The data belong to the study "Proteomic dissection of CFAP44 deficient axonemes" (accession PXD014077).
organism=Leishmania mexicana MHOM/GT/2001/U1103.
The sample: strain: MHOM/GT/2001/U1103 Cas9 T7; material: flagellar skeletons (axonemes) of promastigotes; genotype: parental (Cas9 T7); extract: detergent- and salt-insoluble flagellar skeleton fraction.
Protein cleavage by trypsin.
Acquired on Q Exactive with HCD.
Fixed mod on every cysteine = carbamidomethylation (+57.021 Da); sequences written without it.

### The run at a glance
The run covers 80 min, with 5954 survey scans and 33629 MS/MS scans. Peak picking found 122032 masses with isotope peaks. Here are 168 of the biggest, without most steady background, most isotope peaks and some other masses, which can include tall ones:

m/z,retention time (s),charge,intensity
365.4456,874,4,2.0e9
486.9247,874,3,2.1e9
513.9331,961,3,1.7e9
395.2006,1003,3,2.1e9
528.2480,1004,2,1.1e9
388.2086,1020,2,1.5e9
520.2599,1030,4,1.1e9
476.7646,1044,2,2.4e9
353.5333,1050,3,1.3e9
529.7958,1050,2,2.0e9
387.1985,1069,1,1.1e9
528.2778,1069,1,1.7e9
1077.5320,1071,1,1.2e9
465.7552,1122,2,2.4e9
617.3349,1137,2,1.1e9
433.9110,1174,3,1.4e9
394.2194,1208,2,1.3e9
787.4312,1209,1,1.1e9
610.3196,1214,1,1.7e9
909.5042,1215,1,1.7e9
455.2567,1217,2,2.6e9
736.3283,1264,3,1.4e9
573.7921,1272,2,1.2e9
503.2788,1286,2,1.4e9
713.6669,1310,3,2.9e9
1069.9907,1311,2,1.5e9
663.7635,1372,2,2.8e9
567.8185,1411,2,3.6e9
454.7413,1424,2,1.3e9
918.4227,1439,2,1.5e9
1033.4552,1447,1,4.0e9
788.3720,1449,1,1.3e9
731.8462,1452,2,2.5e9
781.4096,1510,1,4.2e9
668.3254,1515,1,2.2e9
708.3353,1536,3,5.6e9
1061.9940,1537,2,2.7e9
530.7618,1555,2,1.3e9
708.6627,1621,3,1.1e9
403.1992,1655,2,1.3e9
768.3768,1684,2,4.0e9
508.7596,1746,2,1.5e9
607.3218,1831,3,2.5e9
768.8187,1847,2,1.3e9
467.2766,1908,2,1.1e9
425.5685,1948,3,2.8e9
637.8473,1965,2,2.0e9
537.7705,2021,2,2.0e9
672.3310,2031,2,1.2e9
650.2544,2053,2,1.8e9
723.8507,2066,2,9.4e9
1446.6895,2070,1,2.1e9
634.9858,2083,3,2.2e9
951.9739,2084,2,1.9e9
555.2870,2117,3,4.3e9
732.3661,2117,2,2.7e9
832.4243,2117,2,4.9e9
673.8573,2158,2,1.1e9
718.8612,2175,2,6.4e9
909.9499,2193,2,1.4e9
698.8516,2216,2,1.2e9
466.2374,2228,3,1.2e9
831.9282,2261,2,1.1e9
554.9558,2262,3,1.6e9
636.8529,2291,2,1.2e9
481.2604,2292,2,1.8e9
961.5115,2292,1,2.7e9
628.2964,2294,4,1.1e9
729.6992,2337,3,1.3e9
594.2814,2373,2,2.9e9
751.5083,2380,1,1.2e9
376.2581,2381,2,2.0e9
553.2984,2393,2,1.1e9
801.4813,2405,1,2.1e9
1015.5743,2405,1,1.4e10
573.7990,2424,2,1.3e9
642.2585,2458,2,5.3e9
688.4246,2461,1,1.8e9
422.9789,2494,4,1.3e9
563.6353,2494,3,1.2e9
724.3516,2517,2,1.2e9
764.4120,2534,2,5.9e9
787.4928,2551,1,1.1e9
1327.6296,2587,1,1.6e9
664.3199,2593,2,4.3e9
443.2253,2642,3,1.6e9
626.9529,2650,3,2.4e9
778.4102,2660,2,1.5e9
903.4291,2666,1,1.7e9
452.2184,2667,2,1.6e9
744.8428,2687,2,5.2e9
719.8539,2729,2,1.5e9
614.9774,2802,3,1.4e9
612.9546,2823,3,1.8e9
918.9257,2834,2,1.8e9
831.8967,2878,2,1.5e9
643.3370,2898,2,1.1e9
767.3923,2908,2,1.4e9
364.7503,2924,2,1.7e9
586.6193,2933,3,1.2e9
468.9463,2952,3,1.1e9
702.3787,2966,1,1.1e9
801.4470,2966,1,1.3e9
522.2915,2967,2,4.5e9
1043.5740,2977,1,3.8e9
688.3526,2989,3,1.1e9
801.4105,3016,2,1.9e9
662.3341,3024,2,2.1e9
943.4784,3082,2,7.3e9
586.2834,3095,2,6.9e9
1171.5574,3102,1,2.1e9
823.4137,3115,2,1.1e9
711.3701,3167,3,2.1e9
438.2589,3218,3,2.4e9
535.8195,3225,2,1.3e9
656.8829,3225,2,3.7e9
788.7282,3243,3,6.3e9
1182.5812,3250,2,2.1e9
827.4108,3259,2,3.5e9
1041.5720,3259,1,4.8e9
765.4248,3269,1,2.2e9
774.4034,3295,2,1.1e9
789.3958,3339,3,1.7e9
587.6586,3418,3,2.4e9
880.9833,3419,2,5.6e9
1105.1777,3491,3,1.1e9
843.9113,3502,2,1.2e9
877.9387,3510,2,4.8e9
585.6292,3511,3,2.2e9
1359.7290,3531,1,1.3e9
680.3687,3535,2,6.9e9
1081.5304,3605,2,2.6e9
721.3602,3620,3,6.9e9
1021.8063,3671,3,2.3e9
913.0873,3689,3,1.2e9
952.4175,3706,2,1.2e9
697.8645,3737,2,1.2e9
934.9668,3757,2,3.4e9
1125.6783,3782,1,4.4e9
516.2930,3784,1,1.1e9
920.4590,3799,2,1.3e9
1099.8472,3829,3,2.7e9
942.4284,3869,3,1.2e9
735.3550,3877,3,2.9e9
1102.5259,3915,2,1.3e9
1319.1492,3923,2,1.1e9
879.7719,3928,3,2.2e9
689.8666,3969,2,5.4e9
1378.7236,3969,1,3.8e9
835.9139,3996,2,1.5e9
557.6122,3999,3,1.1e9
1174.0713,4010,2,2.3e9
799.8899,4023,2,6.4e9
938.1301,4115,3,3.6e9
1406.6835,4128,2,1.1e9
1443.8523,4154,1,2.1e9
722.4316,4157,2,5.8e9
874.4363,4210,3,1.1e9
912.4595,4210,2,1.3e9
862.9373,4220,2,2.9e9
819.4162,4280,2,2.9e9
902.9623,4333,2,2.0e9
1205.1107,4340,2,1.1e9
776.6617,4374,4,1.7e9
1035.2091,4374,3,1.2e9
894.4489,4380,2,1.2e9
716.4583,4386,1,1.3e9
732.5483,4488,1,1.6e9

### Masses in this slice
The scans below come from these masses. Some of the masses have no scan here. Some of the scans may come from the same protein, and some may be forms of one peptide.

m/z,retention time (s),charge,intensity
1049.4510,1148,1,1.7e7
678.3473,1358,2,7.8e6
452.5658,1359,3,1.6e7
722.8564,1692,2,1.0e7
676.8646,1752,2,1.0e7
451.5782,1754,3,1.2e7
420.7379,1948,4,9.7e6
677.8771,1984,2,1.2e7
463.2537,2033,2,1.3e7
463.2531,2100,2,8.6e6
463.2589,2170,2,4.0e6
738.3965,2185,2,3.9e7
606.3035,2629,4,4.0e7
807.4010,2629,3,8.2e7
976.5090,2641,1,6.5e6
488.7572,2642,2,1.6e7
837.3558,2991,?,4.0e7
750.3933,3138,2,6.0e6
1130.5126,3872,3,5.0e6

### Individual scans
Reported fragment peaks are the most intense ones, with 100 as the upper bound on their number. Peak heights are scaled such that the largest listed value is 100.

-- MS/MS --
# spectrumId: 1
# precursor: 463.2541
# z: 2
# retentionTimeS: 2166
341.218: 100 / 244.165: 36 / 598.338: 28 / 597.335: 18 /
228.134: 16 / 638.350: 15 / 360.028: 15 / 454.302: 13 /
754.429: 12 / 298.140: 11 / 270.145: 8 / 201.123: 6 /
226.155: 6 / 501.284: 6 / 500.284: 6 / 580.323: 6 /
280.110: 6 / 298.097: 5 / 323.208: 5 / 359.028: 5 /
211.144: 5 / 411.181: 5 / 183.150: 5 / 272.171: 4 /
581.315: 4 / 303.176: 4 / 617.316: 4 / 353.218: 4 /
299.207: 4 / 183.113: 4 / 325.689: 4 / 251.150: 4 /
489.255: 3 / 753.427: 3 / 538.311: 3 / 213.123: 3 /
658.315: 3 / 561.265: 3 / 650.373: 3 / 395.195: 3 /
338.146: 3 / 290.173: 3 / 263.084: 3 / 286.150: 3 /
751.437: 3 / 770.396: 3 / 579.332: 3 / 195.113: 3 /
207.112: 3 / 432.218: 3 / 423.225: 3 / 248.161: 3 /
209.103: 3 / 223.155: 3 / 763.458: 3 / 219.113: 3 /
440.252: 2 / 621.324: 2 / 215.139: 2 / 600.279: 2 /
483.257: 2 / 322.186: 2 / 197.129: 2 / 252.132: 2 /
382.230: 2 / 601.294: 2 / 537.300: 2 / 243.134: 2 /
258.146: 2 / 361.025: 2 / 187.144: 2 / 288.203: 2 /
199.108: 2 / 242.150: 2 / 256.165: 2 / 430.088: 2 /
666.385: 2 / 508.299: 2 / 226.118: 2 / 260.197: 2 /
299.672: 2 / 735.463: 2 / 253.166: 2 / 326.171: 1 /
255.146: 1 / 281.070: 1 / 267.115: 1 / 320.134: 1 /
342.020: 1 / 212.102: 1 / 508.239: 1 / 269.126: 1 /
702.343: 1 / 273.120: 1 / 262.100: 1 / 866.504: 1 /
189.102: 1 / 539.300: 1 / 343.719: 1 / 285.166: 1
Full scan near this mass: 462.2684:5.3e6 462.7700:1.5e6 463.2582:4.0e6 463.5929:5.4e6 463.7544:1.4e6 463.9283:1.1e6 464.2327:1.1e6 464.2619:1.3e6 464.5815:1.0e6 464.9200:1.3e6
Likeliest peptide: none found

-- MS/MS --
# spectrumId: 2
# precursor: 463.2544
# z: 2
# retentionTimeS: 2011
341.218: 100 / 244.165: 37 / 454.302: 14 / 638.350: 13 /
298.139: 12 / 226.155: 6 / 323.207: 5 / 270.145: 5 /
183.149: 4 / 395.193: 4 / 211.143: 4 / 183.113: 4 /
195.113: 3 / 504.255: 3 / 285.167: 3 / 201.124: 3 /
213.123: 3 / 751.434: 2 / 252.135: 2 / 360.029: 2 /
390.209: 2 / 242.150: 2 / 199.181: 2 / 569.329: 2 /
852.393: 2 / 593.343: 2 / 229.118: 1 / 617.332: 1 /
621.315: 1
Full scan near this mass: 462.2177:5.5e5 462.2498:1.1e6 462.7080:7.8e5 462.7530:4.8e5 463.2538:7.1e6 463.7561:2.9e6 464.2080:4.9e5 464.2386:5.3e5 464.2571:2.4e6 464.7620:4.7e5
Likeliest peptide: unidentified

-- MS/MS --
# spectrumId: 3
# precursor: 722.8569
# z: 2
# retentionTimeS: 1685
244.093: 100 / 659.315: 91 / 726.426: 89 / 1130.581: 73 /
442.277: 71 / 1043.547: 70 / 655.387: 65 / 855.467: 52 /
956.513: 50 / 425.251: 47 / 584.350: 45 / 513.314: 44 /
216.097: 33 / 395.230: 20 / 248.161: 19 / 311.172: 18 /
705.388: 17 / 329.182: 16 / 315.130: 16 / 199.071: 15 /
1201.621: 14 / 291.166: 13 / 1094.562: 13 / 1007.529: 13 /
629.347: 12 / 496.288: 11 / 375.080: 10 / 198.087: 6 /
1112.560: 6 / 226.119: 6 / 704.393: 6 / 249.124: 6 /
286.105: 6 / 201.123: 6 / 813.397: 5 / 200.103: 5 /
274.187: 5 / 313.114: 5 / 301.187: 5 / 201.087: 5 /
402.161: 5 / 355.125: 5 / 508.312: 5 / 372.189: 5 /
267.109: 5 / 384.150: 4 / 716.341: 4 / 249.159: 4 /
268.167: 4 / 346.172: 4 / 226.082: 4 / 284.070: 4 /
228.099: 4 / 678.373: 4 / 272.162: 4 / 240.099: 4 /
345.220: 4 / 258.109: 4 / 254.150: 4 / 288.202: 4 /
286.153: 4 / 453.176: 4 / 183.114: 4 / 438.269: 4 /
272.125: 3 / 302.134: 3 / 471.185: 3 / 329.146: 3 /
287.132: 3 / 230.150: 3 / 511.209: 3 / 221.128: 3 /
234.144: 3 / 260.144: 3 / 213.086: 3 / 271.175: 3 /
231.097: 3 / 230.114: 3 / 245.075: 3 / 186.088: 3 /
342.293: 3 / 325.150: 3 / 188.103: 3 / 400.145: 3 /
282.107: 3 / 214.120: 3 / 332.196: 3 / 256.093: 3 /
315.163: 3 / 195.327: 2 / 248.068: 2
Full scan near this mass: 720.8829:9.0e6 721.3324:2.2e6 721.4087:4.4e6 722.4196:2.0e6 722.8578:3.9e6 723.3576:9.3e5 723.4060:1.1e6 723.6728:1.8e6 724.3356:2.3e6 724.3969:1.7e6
Likeliest peptide: DGAASSTEAAAAPGLR [very strong]
Peak labels: 244.093 [b3] | 726.426 [y8] | 1130.581 [y12] | 442.277 [y4] | 1043.547 [y11] | 655.387 [y7] | 855.467 [y9] | 956.513 [y10] | 425.251 [y4-NH3] | 584.350 [y6] | 513.314 [y5] | 216.097 [a3] | 311.172 [internal-AAAP] | 315.130 [b4] | 1201.621 [y13] | 496.288 [y5-NH3] | 1112.560 [y12-H2O] | 226.119 [internal-APG] | 200.103 [internal-GAA] | 201.087 [internal-EA] | 402.161 [b5] | 384.150 [b5-H2O] | 268.167 [internal-PGL] | 226.082 [b3-H2O] | 345.220 [y3] | 288.202 [y2] | 272.125 [internal-EAA] | 302.134 [internal-TEA] | 471.185 [b6-H2O] | 287.132 [a4] | 213.086 [internal-TE-H2O] | 271.175 [y2-NH3] | 231.097 [internal-TE] | 230.114 [internal-AAS] | 214.120 [internal-AAA]

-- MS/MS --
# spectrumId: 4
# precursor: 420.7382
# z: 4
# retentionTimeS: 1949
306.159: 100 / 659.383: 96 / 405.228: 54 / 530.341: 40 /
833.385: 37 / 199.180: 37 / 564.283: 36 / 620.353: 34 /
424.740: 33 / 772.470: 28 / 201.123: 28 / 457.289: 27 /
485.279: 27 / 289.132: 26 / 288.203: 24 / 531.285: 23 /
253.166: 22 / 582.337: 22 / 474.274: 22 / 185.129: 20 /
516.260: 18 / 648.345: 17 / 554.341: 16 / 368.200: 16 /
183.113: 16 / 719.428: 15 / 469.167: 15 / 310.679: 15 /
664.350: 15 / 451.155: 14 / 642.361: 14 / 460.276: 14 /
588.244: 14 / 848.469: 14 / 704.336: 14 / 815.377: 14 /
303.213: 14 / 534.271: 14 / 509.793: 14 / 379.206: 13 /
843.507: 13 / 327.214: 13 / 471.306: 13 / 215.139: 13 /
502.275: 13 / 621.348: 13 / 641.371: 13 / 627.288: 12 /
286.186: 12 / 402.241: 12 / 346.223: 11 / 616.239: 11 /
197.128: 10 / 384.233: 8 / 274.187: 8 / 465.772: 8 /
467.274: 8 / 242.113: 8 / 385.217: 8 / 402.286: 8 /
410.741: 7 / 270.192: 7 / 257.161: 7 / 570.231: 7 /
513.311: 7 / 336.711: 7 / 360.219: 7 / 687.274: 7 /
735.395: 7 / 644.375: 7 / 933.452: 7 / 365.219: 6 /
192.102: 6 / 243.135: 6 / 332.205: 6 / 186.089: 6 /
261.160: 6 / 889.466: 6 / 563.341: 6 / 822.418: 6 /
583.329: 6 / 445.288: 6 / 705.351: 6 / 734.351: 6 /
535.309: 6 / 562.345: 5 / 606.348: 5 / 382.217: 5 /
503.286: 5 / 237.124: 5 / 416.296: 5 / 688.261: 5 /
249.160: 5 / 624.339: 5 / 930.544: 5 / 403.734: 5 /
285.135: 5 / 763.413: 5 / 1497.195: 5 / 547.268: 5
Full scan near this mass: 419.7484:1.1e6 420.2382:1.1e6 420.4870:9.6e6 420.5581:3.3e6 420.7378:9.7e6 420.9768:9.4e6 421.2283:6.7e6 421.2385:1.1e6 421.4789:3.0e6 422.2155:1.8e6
Likeliest peptide: GLRGTYTSAIEQVRK at M+1 [very strong]
Peak labels: 659.383 [y5] | 530.341 [y4] | 620.353 [a6] | 772.470 [y6] | 457.289 [a5] | 485.279 [b5] | 648.345 [b6] | 642.361 [y5-NH3] | 303.213 [y2] | 843.507 [y7] | 327.214 [b3] | 641.371 [y5-H2O] | 286.186 [y2-NH3] | 384.233 [b4] | 465.772 [y8^2] | 467.274 [b5-H2O] | 402.286 [y3] | 257.161 [y4-NH3^2] | 513.311 [y4-NH3] | 889.466 [b9-H2O] | 930.544 [y8]

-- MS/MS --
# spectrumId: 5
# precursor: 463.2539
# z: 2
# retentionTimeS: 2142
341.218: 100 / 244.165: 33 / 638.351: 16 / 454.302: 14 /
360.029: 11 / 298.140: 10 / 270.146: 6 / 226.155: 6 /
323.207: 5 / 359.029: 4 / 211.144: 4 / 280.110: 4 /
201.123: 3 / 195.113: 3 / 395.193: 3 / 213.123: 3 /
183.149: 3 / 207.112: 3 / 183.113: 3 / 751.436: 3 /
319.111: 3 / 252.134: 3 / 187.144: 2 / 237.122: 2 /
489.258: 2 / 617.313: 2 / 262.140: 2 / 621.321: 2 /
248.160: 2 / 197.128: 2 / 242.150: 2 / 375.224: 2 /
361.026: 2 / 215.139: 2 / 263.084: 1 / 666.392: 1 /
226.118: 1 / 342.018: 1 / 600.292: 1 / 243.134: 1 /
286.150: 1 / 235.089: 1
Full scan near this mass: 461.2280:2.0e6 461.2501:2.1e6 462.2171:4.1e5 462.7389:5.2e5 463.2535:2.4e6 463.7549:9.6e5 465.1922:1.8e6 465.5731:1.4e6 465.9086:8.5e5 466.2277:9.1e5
Likeliest peptide: unidentified

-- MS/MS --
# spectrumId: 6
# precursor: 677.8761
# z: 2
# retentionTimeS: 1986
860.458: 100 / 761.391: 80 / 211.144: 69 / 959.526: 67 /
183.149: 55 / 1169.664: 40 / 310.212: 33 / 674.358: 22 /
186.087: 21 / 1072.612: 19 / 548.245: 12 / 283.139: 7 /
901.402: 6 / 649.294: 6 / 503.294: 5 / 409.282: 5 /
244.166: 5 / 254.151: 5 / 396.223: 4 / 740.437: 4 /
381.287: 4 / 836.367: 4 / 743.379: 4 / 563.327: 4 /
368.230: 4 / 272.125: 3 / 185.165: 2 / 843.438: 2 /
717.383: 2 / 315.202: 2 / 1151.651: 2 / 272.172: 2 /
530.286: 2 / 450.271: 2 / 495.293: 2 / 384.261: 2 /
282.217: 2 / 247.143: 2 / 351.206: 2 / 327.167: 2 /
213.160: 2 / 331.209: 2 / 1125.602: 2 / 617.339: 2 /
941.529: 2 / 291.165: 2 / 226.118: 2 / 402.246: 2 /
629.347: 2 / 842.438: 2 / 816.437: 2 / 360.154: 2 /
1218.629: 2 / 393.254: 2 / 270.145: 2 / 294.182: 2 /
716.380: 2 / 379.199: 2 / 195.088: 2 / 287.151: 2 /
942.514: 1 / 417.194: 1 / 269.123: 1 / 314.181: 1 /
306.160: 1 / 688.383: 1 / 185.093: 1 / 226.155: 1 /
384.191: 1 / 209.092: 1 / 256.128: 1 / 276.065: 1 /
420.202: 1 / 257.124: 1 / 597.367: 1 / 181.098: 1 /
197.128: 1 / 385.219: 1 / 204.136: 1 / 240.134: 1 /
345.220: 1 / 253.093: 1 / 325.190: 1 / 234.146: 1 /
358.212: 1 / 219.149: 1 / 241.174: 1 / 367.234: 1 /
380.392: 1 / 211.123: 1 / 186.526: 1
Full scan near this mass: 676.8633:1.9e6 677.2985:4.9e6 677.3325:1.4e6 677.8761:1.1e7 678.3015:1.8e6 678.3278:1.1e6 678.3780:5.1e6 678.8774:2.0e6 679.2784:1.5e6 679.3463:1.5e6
Likeliest peptide: GQPLVVSGNTAGVR [very strong]
Peak labels: 860.458 [y9] | 761.391 [y8] | 211.144 [internal-PL] | 959.526 [y10] | 183.149 [internal-PL-CO] | 1169.664 [y12] | 310.212 [internal-PLV] | 674.358 [y7] | 186.087 [b2] | 1072.612 [y11] | 283.139 [b3] | 503.294 [y5] | 409.282 [internal-PLVV] | 396.223 [b4] | 743.379 [y8-H2O] | 368.230 [a4] | 185.165 [internal-LV-CO] | 843.438 [y9-NH3] | 1151.651 [y12-H2O] | 495.293 [b5] | 213.160 [internal-LV] | 331.209 [y3] | 617.339 [y6] | 226.118 [internal-QP] | 402.246 [y4] | 360.154 [internal-SGNT] | 379.199 [b4-NH3] | 314.181 [y3-NH3] | 385.219 [y4-NH3]

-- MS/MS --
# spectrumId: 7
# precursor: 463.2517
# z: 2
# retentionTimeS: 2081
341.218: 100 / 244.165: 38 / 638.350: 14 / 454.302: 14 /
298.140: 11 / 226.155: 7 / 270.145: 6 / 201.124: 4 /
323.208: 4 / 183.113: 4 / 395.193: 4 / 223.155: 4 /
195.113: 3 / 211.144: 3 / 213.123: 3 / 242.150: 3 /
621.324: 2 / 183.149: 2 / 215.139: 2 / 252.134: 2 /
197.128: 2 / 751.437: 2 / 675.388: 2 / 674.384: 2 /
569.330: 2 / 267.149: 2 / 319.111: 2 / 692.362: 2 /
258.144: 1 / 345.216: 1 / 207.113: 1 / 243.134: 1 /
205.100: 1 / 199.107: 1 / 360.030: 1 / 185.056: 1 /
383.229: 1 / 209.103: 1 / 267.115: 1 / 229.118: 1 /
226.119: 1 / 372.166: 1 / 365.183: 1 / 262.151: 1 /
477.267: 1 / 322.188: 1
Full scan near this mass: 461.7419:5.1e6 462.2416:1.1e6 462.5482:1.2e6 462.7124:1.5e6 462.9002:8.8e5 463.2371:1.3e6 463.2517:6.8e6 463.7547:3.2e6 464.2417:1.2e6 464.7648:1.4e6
Likeliest peptide: unassigned

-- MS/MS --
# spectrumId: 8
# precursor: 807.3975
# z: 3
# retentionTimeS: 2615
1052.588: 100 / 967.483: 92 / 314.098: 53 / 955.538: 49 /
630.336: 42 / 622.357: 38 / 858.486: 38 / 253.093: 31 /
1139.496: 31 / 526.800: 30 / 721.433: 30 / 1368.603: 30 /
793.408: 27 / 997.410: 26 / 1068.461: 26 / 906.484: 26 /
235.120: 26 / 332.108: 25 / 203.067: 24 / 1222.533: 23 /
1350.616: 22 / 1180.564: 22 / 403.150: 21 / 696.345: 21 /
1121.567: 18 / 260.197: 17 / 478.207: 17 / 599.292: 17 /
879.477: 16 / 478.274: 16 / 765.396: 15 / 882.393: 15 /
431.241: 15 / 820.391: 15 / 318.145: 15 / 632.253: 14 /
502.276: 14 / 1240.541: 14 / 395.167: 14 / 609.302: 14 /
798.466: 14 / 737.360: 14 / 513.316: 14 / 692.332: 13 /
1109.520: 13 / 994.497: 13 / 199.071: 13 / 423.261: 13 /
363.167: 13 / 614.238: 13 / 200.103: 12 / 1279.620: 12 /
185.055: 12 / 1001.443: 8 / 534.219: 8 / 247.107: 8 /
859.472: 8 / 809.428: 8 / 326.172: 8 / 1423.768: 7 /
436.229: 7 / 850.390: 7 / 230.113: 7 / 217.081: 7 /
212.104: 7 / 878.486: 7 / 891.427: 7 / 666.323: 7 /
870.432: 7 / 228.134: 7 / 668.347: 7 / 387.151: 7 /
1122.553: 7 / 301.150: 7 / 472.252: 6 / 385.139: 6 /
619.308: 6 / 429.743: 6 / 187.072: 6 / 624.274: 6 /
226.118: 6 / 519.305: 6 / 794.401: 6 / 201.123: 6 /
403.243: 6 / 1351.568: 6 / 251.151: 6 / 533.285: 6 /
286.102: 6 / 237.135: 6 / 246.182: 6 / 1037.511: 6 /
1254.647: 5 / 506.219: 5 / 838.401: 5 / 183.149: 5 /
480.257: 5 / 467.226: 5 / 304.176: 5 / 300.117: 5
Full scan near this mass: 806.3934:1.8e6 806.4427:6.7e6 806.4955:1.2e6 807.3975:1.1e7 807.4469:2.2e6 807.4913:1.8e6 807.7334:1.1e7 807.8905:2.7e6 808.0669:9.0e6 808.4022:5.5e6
Likeliest peptide: DSEAQTLHDAATQPPHVAQYLK [very strong]
Peak labels: 1052.588 [y9] | 314.098 [b3-H2O] | 955.538 [y8] | 630.336 [internal-PPHVAQ] | 622.357 [y5] | 858.486 [y7] | 253.093 [internal-HD] | 1139.496 [b11] | 526.800 [y9^2] | 721.433 [y6] | 1368.603 [b13] | 997.410 [b9] | 1068.461 [b10] | 235.120 [internal-PH] | 332.108 [b3] | 203.067 [b2] | 1222.533 [b12-H2O] | 403.150 [b4] | 696.345 [internal-PHVAQY] | 260.197 [y2] | 478.274 [y8^2] | 882.393 [b8] | 431.241 [internal-PPHV] | 632.253 [b6] | 502.276 [internal-PPHVA] | 1240.541 [b12] | 395.167 [internal-HDAA] | 199.071 [internal-SE-H2O] | 423.261 [y3] | 363.167 [internal-AQY] | 614.238 [b6-H2O] | 200.103 [internal-AQ] | 185.055 [b2-H2O] | 1423.768 [y13] | 436.229 [internal-HVAQ] | 850.390 [b16^2] | 230.113 [internal-QT] | 217.081 [internal-SE] | 212.104 [internal-QT-H2O] | 668.347 [y12-NH3^2] | 301.150 [internal-AQT] | 385.139 [b4-H2O] | 429.743 [y7^2] | 187.072 [internal-DA] | 226.118 [internal-QP] | 1351.568 [b13-NH3] | 251.151 [internal-LH] | 533.285 [internal-PHVAQ] | 237.135 [internal-HV] | 480.257 [internal-QTLH] | 467.226 [internal-TLHD]

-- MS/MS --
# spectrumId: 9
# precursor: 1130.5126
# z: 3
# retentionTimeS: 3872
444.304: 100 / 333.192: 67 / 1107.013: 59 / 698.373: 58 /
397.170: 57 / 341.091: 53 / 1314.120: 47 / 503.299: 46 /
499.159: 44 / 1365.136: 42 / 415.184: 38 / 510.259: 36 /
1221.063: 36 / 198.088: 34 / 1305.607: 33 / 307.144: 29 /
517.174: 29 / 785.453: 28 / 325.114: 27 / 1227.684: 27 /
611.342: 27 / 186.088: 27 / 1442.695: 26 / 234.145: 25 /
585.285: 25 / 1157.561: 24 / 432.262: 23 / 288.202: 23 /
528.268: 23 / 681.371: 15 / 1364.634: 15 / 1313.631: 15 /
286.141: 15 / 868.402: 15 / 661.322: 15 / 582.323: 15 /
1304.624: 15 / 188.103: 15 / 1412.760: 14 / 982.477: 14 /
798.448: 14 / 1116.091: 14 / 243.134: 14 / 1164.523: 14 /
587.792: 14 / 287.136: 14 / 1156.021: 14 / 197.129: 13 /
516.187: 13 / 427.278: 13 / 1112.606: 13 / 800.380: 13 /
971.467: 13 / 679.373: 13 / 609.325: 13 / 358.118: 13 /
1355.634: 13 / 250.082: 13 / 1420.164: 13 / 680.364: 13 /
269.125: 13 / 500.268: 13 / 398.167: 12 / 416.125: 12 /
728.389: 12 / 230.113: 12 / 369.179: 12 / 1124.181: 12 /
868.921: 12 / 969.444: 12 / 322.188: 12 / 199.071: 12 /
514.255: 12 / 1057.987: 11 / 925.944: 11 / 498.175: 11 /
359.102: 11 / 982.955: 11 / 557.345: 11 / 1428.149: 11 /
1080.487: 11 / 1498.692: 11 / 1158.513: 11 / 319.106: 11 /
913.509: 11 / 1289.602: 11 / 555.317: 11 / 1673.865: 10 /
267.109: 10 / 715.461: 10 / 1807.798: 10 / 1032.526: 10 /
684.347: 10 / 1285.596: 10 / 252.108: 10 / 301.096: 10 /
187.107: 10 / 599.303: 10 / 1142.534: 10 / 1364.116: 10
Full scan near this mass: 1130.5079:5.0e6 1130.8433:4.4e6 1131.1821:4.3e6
Likeliest peptide: QSCGTQTGQIDSYINHNYFWNEWDLRR at M+1 [moderate]; or QSCGTQTGQ[+0.9840]IDSYINHNYFWNEWDLRR [very weak]
Peak labels (best match): 444.304 [y3] | 1107.013 [y16^2] | 1221.063 [y18^2] | 198.088 [b2-H2O] | 517.174 [b5-NH3] | 1157.561 [y8-NH3] | 1313.631 [y20^2] | 868.402 [y12^2] | 661.322 [y9^2] | 1304.624 [y9-NH3] | 188.103 [a2] | 1164.523 [y17^2] | 587.792 [y8^2] | 1156.021 [y17-NH3^2] | 516.187 [b5-H2O] | 427.278 [y3-NH3] | 971.467 [y7-NH3] | 358.118 [b3-H2O] | 1355.634 [y21-NH3^2] | 416.125 [b4-NH3] | 728.389 [y5-NH3] | 1124.181 [precursor-H2O^3] | 199.071 [b2-NH3] | 359.102 [b3-NH3] | 1428.149 [y22^2] | 1498.692 [y24-NH3^2] | 319.106 [internal-CGT] | 301.096 [internal-CGT-H2O] | 1364.116 [y21^2]

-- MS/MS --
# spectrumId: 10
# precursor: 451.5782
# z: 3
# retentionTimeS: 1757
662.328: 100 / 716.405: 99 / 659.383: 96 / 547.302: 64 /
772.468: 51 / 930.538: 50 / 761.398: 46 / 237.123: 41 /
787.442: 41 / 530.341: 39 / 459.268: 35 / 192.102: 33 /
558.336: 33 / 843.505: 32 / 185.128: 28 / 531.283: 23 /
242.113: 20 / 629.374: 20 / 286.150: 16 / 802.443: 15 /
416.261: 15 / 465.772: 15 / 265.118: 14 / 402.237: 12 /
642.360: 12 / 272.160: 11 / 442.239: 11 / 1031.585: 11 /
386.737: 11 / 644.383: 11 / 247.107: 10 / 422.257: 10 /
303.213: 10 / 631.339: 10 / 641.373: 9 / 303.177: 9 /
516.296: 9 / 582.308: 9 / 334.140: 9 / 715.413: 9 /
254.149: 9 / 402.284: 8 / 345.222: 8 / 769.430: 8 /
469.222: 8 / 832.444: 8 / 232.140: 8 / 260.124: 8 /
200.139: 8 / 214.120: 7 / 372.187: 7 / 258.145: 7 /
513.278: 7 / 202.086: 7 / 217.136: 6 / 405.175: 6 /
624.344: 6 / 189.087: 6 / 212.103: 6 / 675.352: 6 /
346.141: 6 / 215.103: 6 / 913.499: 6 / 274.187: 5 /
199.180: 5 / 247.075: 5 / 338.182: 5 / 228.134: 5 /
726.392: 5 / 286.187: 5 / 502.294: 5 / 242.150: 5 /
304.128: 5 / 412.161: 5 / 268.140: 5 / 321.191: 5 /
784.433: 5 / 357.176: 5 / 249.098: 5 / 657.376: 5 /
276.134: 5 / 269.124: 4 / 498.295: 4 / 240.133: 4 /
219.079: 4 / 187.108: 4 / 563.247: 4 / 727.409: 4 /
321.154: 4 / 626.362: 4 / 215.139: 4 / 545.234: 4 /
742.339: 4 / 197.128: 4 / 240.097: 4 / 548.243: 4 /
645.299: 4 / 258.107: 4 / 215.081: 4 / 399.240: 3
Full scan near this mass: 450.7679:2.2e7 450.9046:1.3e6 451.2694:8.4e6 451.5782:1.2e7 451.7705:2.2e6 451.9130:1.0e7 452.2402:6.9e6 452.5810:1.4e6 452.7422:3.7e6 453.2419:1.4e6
Likeliest peptide: GTYTSAIEQVRK [very strong]
Peak labels: 659.383 [y5] | 772.468 [y6] | 930.538 [y8] | 530.341 [y4] | 843.505 [y7] | 242.113 [internal-TSA-H2O] | 465.772 [y8^2] | 642.360 [y5-NH3] | 1031.585 [y9] | 386.737 [y6^2] | 422.257 [y7^2] | 303.213 [y2] | 641.373 [y5-H2O] | 516.296 [y9^2] | 402.284 [y3] | 260.124 [internal-TSA] | 513.278 [internal-EQVR] | 405.175 [b4-H2O] | 286.187 [y2-NH3] | 304.128 [b3-H2O] | 321.191 [y5-H2O^2] | 357.176 [internal-EQV] | 563.247 [b6-H2O]
Looks chimeric with: LASAVNIGR (2+, m/z 450.77): 185.128 [b2] | 232.140 [y2] | 272.160 [b3] | 345.222 [y3] | 459.268 [y4] | 558.336 [y5] | 629.374 [y6] | 716.405 [y7] | 787.442 [y8]

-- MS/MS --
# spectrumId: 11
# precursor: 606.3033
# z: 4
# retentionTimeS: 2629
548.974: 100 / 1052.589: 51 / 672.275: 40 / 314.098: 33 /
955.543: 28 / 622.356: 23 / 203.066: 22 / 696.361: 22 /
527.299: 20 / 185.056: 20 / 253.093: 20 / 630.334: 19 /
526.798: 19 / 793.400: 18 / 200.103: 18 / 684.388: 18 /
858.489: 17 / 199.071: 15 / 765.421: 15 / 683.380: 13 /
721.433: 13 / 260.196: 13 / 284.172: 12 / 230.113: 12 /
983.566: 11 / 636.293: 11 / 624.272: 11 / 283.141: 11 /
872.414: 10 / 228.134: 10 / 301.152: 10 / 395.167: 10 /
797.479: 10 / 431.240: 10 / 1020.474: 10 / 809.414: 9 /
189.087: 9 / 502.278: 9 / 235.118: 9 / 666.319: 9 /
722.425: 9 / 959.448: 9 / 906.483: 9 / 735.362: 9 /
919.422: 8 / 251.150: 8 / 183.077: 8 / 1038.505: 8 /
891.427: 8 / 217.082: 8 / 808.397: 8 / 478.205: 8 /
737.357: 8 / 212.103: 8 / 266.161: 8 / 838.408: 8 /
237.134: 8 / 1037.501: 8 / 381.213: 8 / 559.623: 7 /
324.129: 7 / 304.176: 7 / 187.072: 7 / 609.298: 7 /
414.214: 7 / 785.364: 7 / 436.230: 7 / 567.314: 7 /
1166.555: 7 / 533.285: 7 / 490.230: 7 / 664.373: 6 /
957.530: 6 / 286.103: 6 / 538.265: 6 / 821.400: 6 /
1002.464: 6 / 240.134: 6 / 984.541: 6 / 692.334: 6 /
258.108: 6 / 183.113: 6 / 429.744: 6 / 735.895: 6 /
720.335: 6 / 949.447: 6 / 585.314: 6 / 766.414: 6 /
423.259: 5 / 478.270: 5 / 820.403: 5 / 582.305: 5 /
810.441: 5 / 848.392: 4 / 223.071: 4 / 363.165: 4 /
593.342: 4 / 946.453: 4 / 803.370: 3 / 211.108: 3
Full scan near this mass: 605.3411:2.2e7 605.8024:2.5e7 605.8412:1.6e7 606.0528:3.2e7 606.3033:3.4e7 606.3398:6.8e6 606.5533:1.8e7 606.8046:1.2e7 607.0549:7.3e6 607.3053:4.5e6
Likeliest peptide: DSEAQTLHDAATQPPHVAQYLK at M+2 [strong]
Peak labels: 1052.589 [y9] | 314.098 [b3-H2O] | 955.543 [y8] | 622.356 [y5] | 203.066 [b2] | 527.299 [y9^2+i] | 185.056 [b2-H2O] | 630.334 [internal-PPHVAQ] | 526.798 [y9^2] | 858.489 [y7] | 721.433 [y6] | 260.196 [y2] | 283.141 [internal-AQT-H2O] | 301.152 [internal-AQT] | 395.167 [internal-HDAA] | 431.240 [internal-PPHV] | 502.278 [internal-PPHVA] | 324.129 [internal-HDA] | 436.230 [internal-HVAQ] | 533.285 [internal-PHVAQ] | 258.108 [internal-DAA] | 429.744 [y7^2] | 423.259 [y3] | 478.270 [y8^2] | 582.305 [y10-NH3^2] | 363.165 [internal-AQY]

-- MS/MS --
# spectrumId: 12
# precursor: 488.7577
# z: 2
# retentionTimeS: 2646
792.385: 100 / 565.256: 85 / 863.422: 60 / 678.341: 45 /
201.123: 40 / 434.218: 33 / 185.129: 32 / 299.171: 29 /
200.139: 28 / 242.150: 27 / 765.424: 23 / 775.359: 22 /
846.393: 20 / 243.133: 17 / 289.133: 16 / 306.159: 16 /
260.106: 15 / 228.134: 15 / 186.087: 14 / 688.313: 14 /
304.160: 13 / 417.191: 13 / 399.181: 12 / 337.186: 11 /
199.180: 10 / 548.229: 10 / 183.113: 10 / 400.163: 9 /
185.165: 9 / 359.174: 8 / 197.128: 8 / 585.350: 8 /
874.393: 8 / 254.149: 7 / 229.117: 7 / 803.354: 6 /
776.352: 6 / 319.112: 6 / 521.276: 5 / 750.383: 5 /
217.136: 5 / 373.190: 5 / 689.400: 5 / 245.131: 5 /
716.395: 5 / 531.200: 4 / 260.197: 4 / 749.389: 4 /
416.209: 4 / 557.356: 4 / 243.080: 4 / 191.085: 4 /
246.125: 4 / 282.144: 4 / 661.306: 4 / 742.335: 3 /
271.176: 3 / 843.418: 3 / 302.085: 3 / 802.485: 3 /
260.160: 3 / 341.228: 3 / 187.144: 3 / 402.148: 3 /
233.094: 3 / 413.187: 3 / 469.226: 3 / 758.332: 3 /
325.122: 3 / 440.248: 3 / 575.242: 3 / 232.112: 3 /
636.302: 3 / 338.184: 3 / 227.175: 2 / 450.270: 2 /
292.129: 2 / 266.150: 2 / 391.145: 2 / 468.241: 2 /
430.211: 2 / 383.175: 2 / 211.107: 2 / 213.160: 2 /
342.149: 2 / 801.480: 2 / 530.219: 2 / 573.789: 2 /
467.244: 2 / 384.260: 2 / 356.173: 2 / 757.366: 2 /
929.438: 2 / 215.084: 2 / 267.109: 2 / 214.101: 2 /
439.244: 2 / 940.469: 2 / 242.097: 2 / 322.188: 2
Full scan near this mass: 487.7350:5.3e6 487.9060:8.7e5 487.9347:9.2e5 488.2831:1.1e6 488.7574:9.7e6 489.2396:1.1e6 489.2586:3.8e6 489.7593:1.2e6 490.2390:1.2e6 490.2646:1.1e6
Likeliest peptide: LANLMQMR [very strong]
Peak labels: 792.385 [y6] | 565.256 [y4] | 863.422 [y7] | 678.341 [y5] | 434.218 [y3] | 185.129 [b2] | 299.171 [b3] | 200.139 [internal-NL-CO] | 775.359 [y6-NH3] | 846.393 [y7-NH3] | 289.133 [y2-NH3] | 306.159 [y2] | 260.106 [internal-MQ] | 228.134 [internal-NL] | 186.087 [internal-AN] | 417.191 [y3-NH3] | 548.229 [y4-NH3] | 359.174 [internal-NLM] | 217.136 [internal-LM-CO] | 373.190 [internal-LMQ] | 245.131 [internal-LM] | 416.209 [y3-H2O] | 282.144 [b3-NH3] | 271.176 [a3] | 232.112 [internal-MQ-CO] | 391.145 [internal-MQM] | 430.211 [internal-ANLM]

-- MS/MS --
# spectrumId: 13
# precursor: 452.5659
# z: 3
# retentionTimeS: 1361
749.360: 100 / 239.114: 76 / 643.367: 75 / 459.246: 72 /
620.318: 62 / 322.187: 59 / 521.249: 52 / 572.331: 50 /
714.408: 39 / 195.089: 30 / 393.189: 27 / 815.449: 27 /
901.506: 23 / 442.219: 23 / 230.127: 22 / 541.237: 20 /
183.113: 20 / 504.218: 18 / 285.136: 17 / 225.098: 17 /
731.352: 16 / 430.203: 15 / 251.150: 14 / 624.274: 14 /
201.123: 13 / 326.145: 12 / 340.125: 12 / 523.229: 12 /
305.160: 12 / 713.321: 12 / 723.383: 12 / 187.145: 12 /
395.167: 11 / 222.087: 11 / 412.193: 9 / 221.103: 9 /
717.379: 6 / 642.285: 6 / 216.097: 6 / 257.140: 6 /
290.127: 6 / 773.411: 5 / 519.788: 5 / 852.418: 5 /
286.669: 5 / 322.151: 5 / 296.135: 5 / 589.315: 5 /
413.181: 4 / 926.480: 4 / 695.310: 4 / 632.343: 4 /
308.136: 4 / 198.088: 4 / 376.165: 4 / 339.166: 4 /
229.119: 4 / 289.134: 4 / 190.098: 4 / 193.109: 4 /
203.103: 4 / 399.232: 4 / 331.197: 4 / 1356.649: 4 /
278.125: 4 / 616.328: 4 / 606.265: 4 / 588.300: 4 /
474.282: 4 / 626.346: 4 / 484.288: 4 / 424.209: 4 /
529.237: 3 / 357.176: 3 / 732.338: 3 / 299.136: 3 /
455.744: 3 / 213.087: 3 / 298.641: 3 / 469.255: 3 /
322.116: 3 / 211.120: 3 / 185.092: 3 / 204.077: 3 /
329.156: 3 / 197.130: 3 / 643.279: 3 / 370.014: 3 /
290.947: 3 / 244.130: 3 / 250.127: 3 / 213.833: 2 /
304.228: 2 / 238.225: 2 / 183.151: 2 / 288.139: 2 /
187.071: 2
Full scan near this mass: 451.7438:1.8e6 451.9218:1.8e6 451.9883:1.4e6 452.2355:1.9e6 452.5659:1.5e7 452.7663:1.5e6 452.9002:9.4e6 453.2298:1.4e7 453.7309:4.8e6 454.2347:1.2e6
Likeliest peptide: THSSQTAALHFR [very strong]
Peak labels: 239.114 [b2] | 643.367 [y5] | 459.246 [y3] | 322.187 [y2] | 572.331 [y4] | 714.408 [y6] | 815.449 [y7] | 442.219 [y3-NH3] | 230.127 [y3^2] | 541.237 [b5] | 285.136 [internal-HF] | 225.098 [internal-HS] | 251.150 [internal-LH] | 624.274 [b6-H2O] | 326.145 [b3] | 523.229 [b5-H2O] | 305.160 [y2-NH3] | 713.321 [b7] | 395.167 [b4-H2O] | 221.103 [b2-H2O] | 642.285 [b6] | 216.097 [internal-SQ] | 257.140 [internal-HF-CO] | 286.669 [y4^2] | 413.181 [b4] | 926.480 [y8-NH3] | 695.310 [b7-H2O] | 308.136 [b3-H2O] | 198.088 [b4-H2O^2] | 626.346 [y5-NH3] | 469.255 [internal-ALHF] | 211.120 [a2] | 244.130 [internal-TAA]
Looks chimeric with: GVEVQSMR (2+, m/z 453.23): 393.189 [y3] | 521.249 [y4] | 620.318 [y5] | 749.360 [y6]

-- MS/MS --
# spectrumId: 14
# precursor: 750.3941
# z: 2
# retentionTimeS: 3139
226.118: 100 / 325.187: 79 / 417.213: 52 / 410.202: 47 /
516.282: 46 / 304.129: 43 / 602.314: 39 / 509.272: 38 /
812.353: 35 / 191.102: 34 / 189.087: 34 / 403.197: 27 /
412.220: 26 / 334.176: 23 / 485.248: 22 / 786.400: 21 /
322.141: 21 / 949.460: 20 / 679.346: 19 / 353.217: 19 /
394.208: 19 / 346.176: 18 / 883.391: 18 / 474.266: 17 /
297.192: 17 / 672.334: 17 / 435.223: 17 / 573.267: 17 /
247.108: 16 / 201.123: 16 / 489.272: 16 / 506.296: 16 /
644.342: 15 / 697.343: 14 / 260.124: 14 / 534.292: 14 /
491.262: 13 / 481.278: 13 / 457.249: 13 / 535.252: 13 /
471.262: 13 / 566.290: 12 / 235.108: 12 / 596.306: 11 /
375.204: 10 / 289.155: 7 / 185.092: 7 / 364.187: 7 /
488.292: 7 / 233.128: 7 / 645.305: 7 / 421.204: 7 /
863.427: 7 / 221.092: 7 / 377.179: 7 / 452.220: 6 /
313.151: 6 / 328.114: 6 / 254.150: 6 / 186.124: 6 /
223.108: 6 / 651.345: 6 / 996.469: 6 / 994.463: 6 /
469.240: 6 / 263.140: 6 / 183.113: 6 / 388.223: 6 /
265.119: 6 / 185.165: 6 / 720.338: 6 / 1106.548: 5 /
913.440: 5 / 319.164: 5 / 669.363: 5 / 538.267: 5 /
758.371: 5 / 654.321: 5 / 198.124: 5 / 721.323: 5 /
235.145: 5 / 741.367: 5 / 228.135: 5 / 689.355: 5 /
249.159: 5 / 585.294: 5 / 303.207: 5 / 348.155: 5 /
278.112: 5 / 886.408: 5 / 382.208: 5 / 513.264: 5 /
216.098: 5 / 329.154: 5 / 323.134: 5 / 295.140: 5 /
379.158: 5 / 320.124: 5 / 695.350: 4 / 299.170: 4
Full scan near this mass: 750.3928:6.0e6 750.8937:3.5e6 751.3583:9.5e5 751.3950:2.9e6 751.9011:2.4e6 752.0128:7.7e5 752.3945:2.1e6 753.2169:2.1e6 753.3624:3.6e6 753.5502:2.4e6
Likeliest peptide: unassigned

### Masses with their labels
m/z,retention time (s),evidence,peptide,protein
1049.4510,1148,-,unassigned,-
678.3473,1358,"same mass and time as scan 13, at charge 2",THSSQTAALHFR,Cilia- and flagella-associated protein 206 (E9AQZ0)
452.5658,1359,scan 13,THSSQTAALHFR,Cilia- and flagella-associated protein 206 (E9AQZ0)
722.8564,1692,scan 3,DGAASSTEAAAAPGLR,Phospholipid/glycerol acyltransferase domain-containing protein (E9AMQ0)
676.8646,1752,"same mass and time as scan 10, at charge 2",GTYTSAIEQVRK,Cilia- and flagella-associated protein 206 (E9AQZ0)
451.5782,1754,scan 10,GTYTSAIEQVRK,Cilia- and flagella-associated protein 206 (E9AQZ0)
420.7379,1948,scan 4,GLRGTYTSAIEQVRK at M+1,Cilia- and flagella-associated protein 206 (E9AQZ0)
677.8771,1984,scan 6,GQPLVVSGNTAGVR,Phospholipid/glycerol acyltransferase domain-containing protein (E9AMQ0)
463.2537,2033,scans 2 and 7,unassigned,-
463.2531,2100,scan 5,unassigned,-
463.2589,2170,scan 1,unassigned,-
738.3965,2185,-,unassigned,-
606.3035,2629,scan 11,DSEAQTLHDAATQPPHVAQYLK at M+2,Cilia- and flagella-associated protein 206 (E9AQZ0)
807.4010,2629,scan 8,DSEAQTLHDAATQPPHVAQYLK,Cilia- and flagella-associated protein 206 (E9AQZ0)
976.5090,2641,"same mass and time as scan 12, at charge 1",LANLMQMR,Cilia- and flagella-associated protein 206 (E9AQZ0)
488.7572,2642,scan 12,LANLMQMR,Cilia- and flagella-associated protein 206 (E9AQZ0)
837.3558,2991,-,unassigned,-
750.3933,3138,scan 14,unassigned,-
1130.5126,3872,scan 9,QSCGTQTGQIDSYINHNYFWNEWDLRR at M+1 (uncertain),Cilia- and flagella-associated protein 206 (E9AQZ0)

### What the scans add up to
- Scans 3 and 6: 2 peptides of Phospholipid/glycerol acyltransferase domain-containing protein (LMXM_09_0490, E9AMQ0). These scans cover residues 156-171 and 367-380 of its 411 residues.
- Scans 4, 8, 9, 10, 11, 12 and 13: 6 peptides of Cilia- and flagella-associated protein 206 (LMXM_17_0150, E9AQZ0). These scans cover residues 288-314, 319-338 and 350-386 of its 390 residues.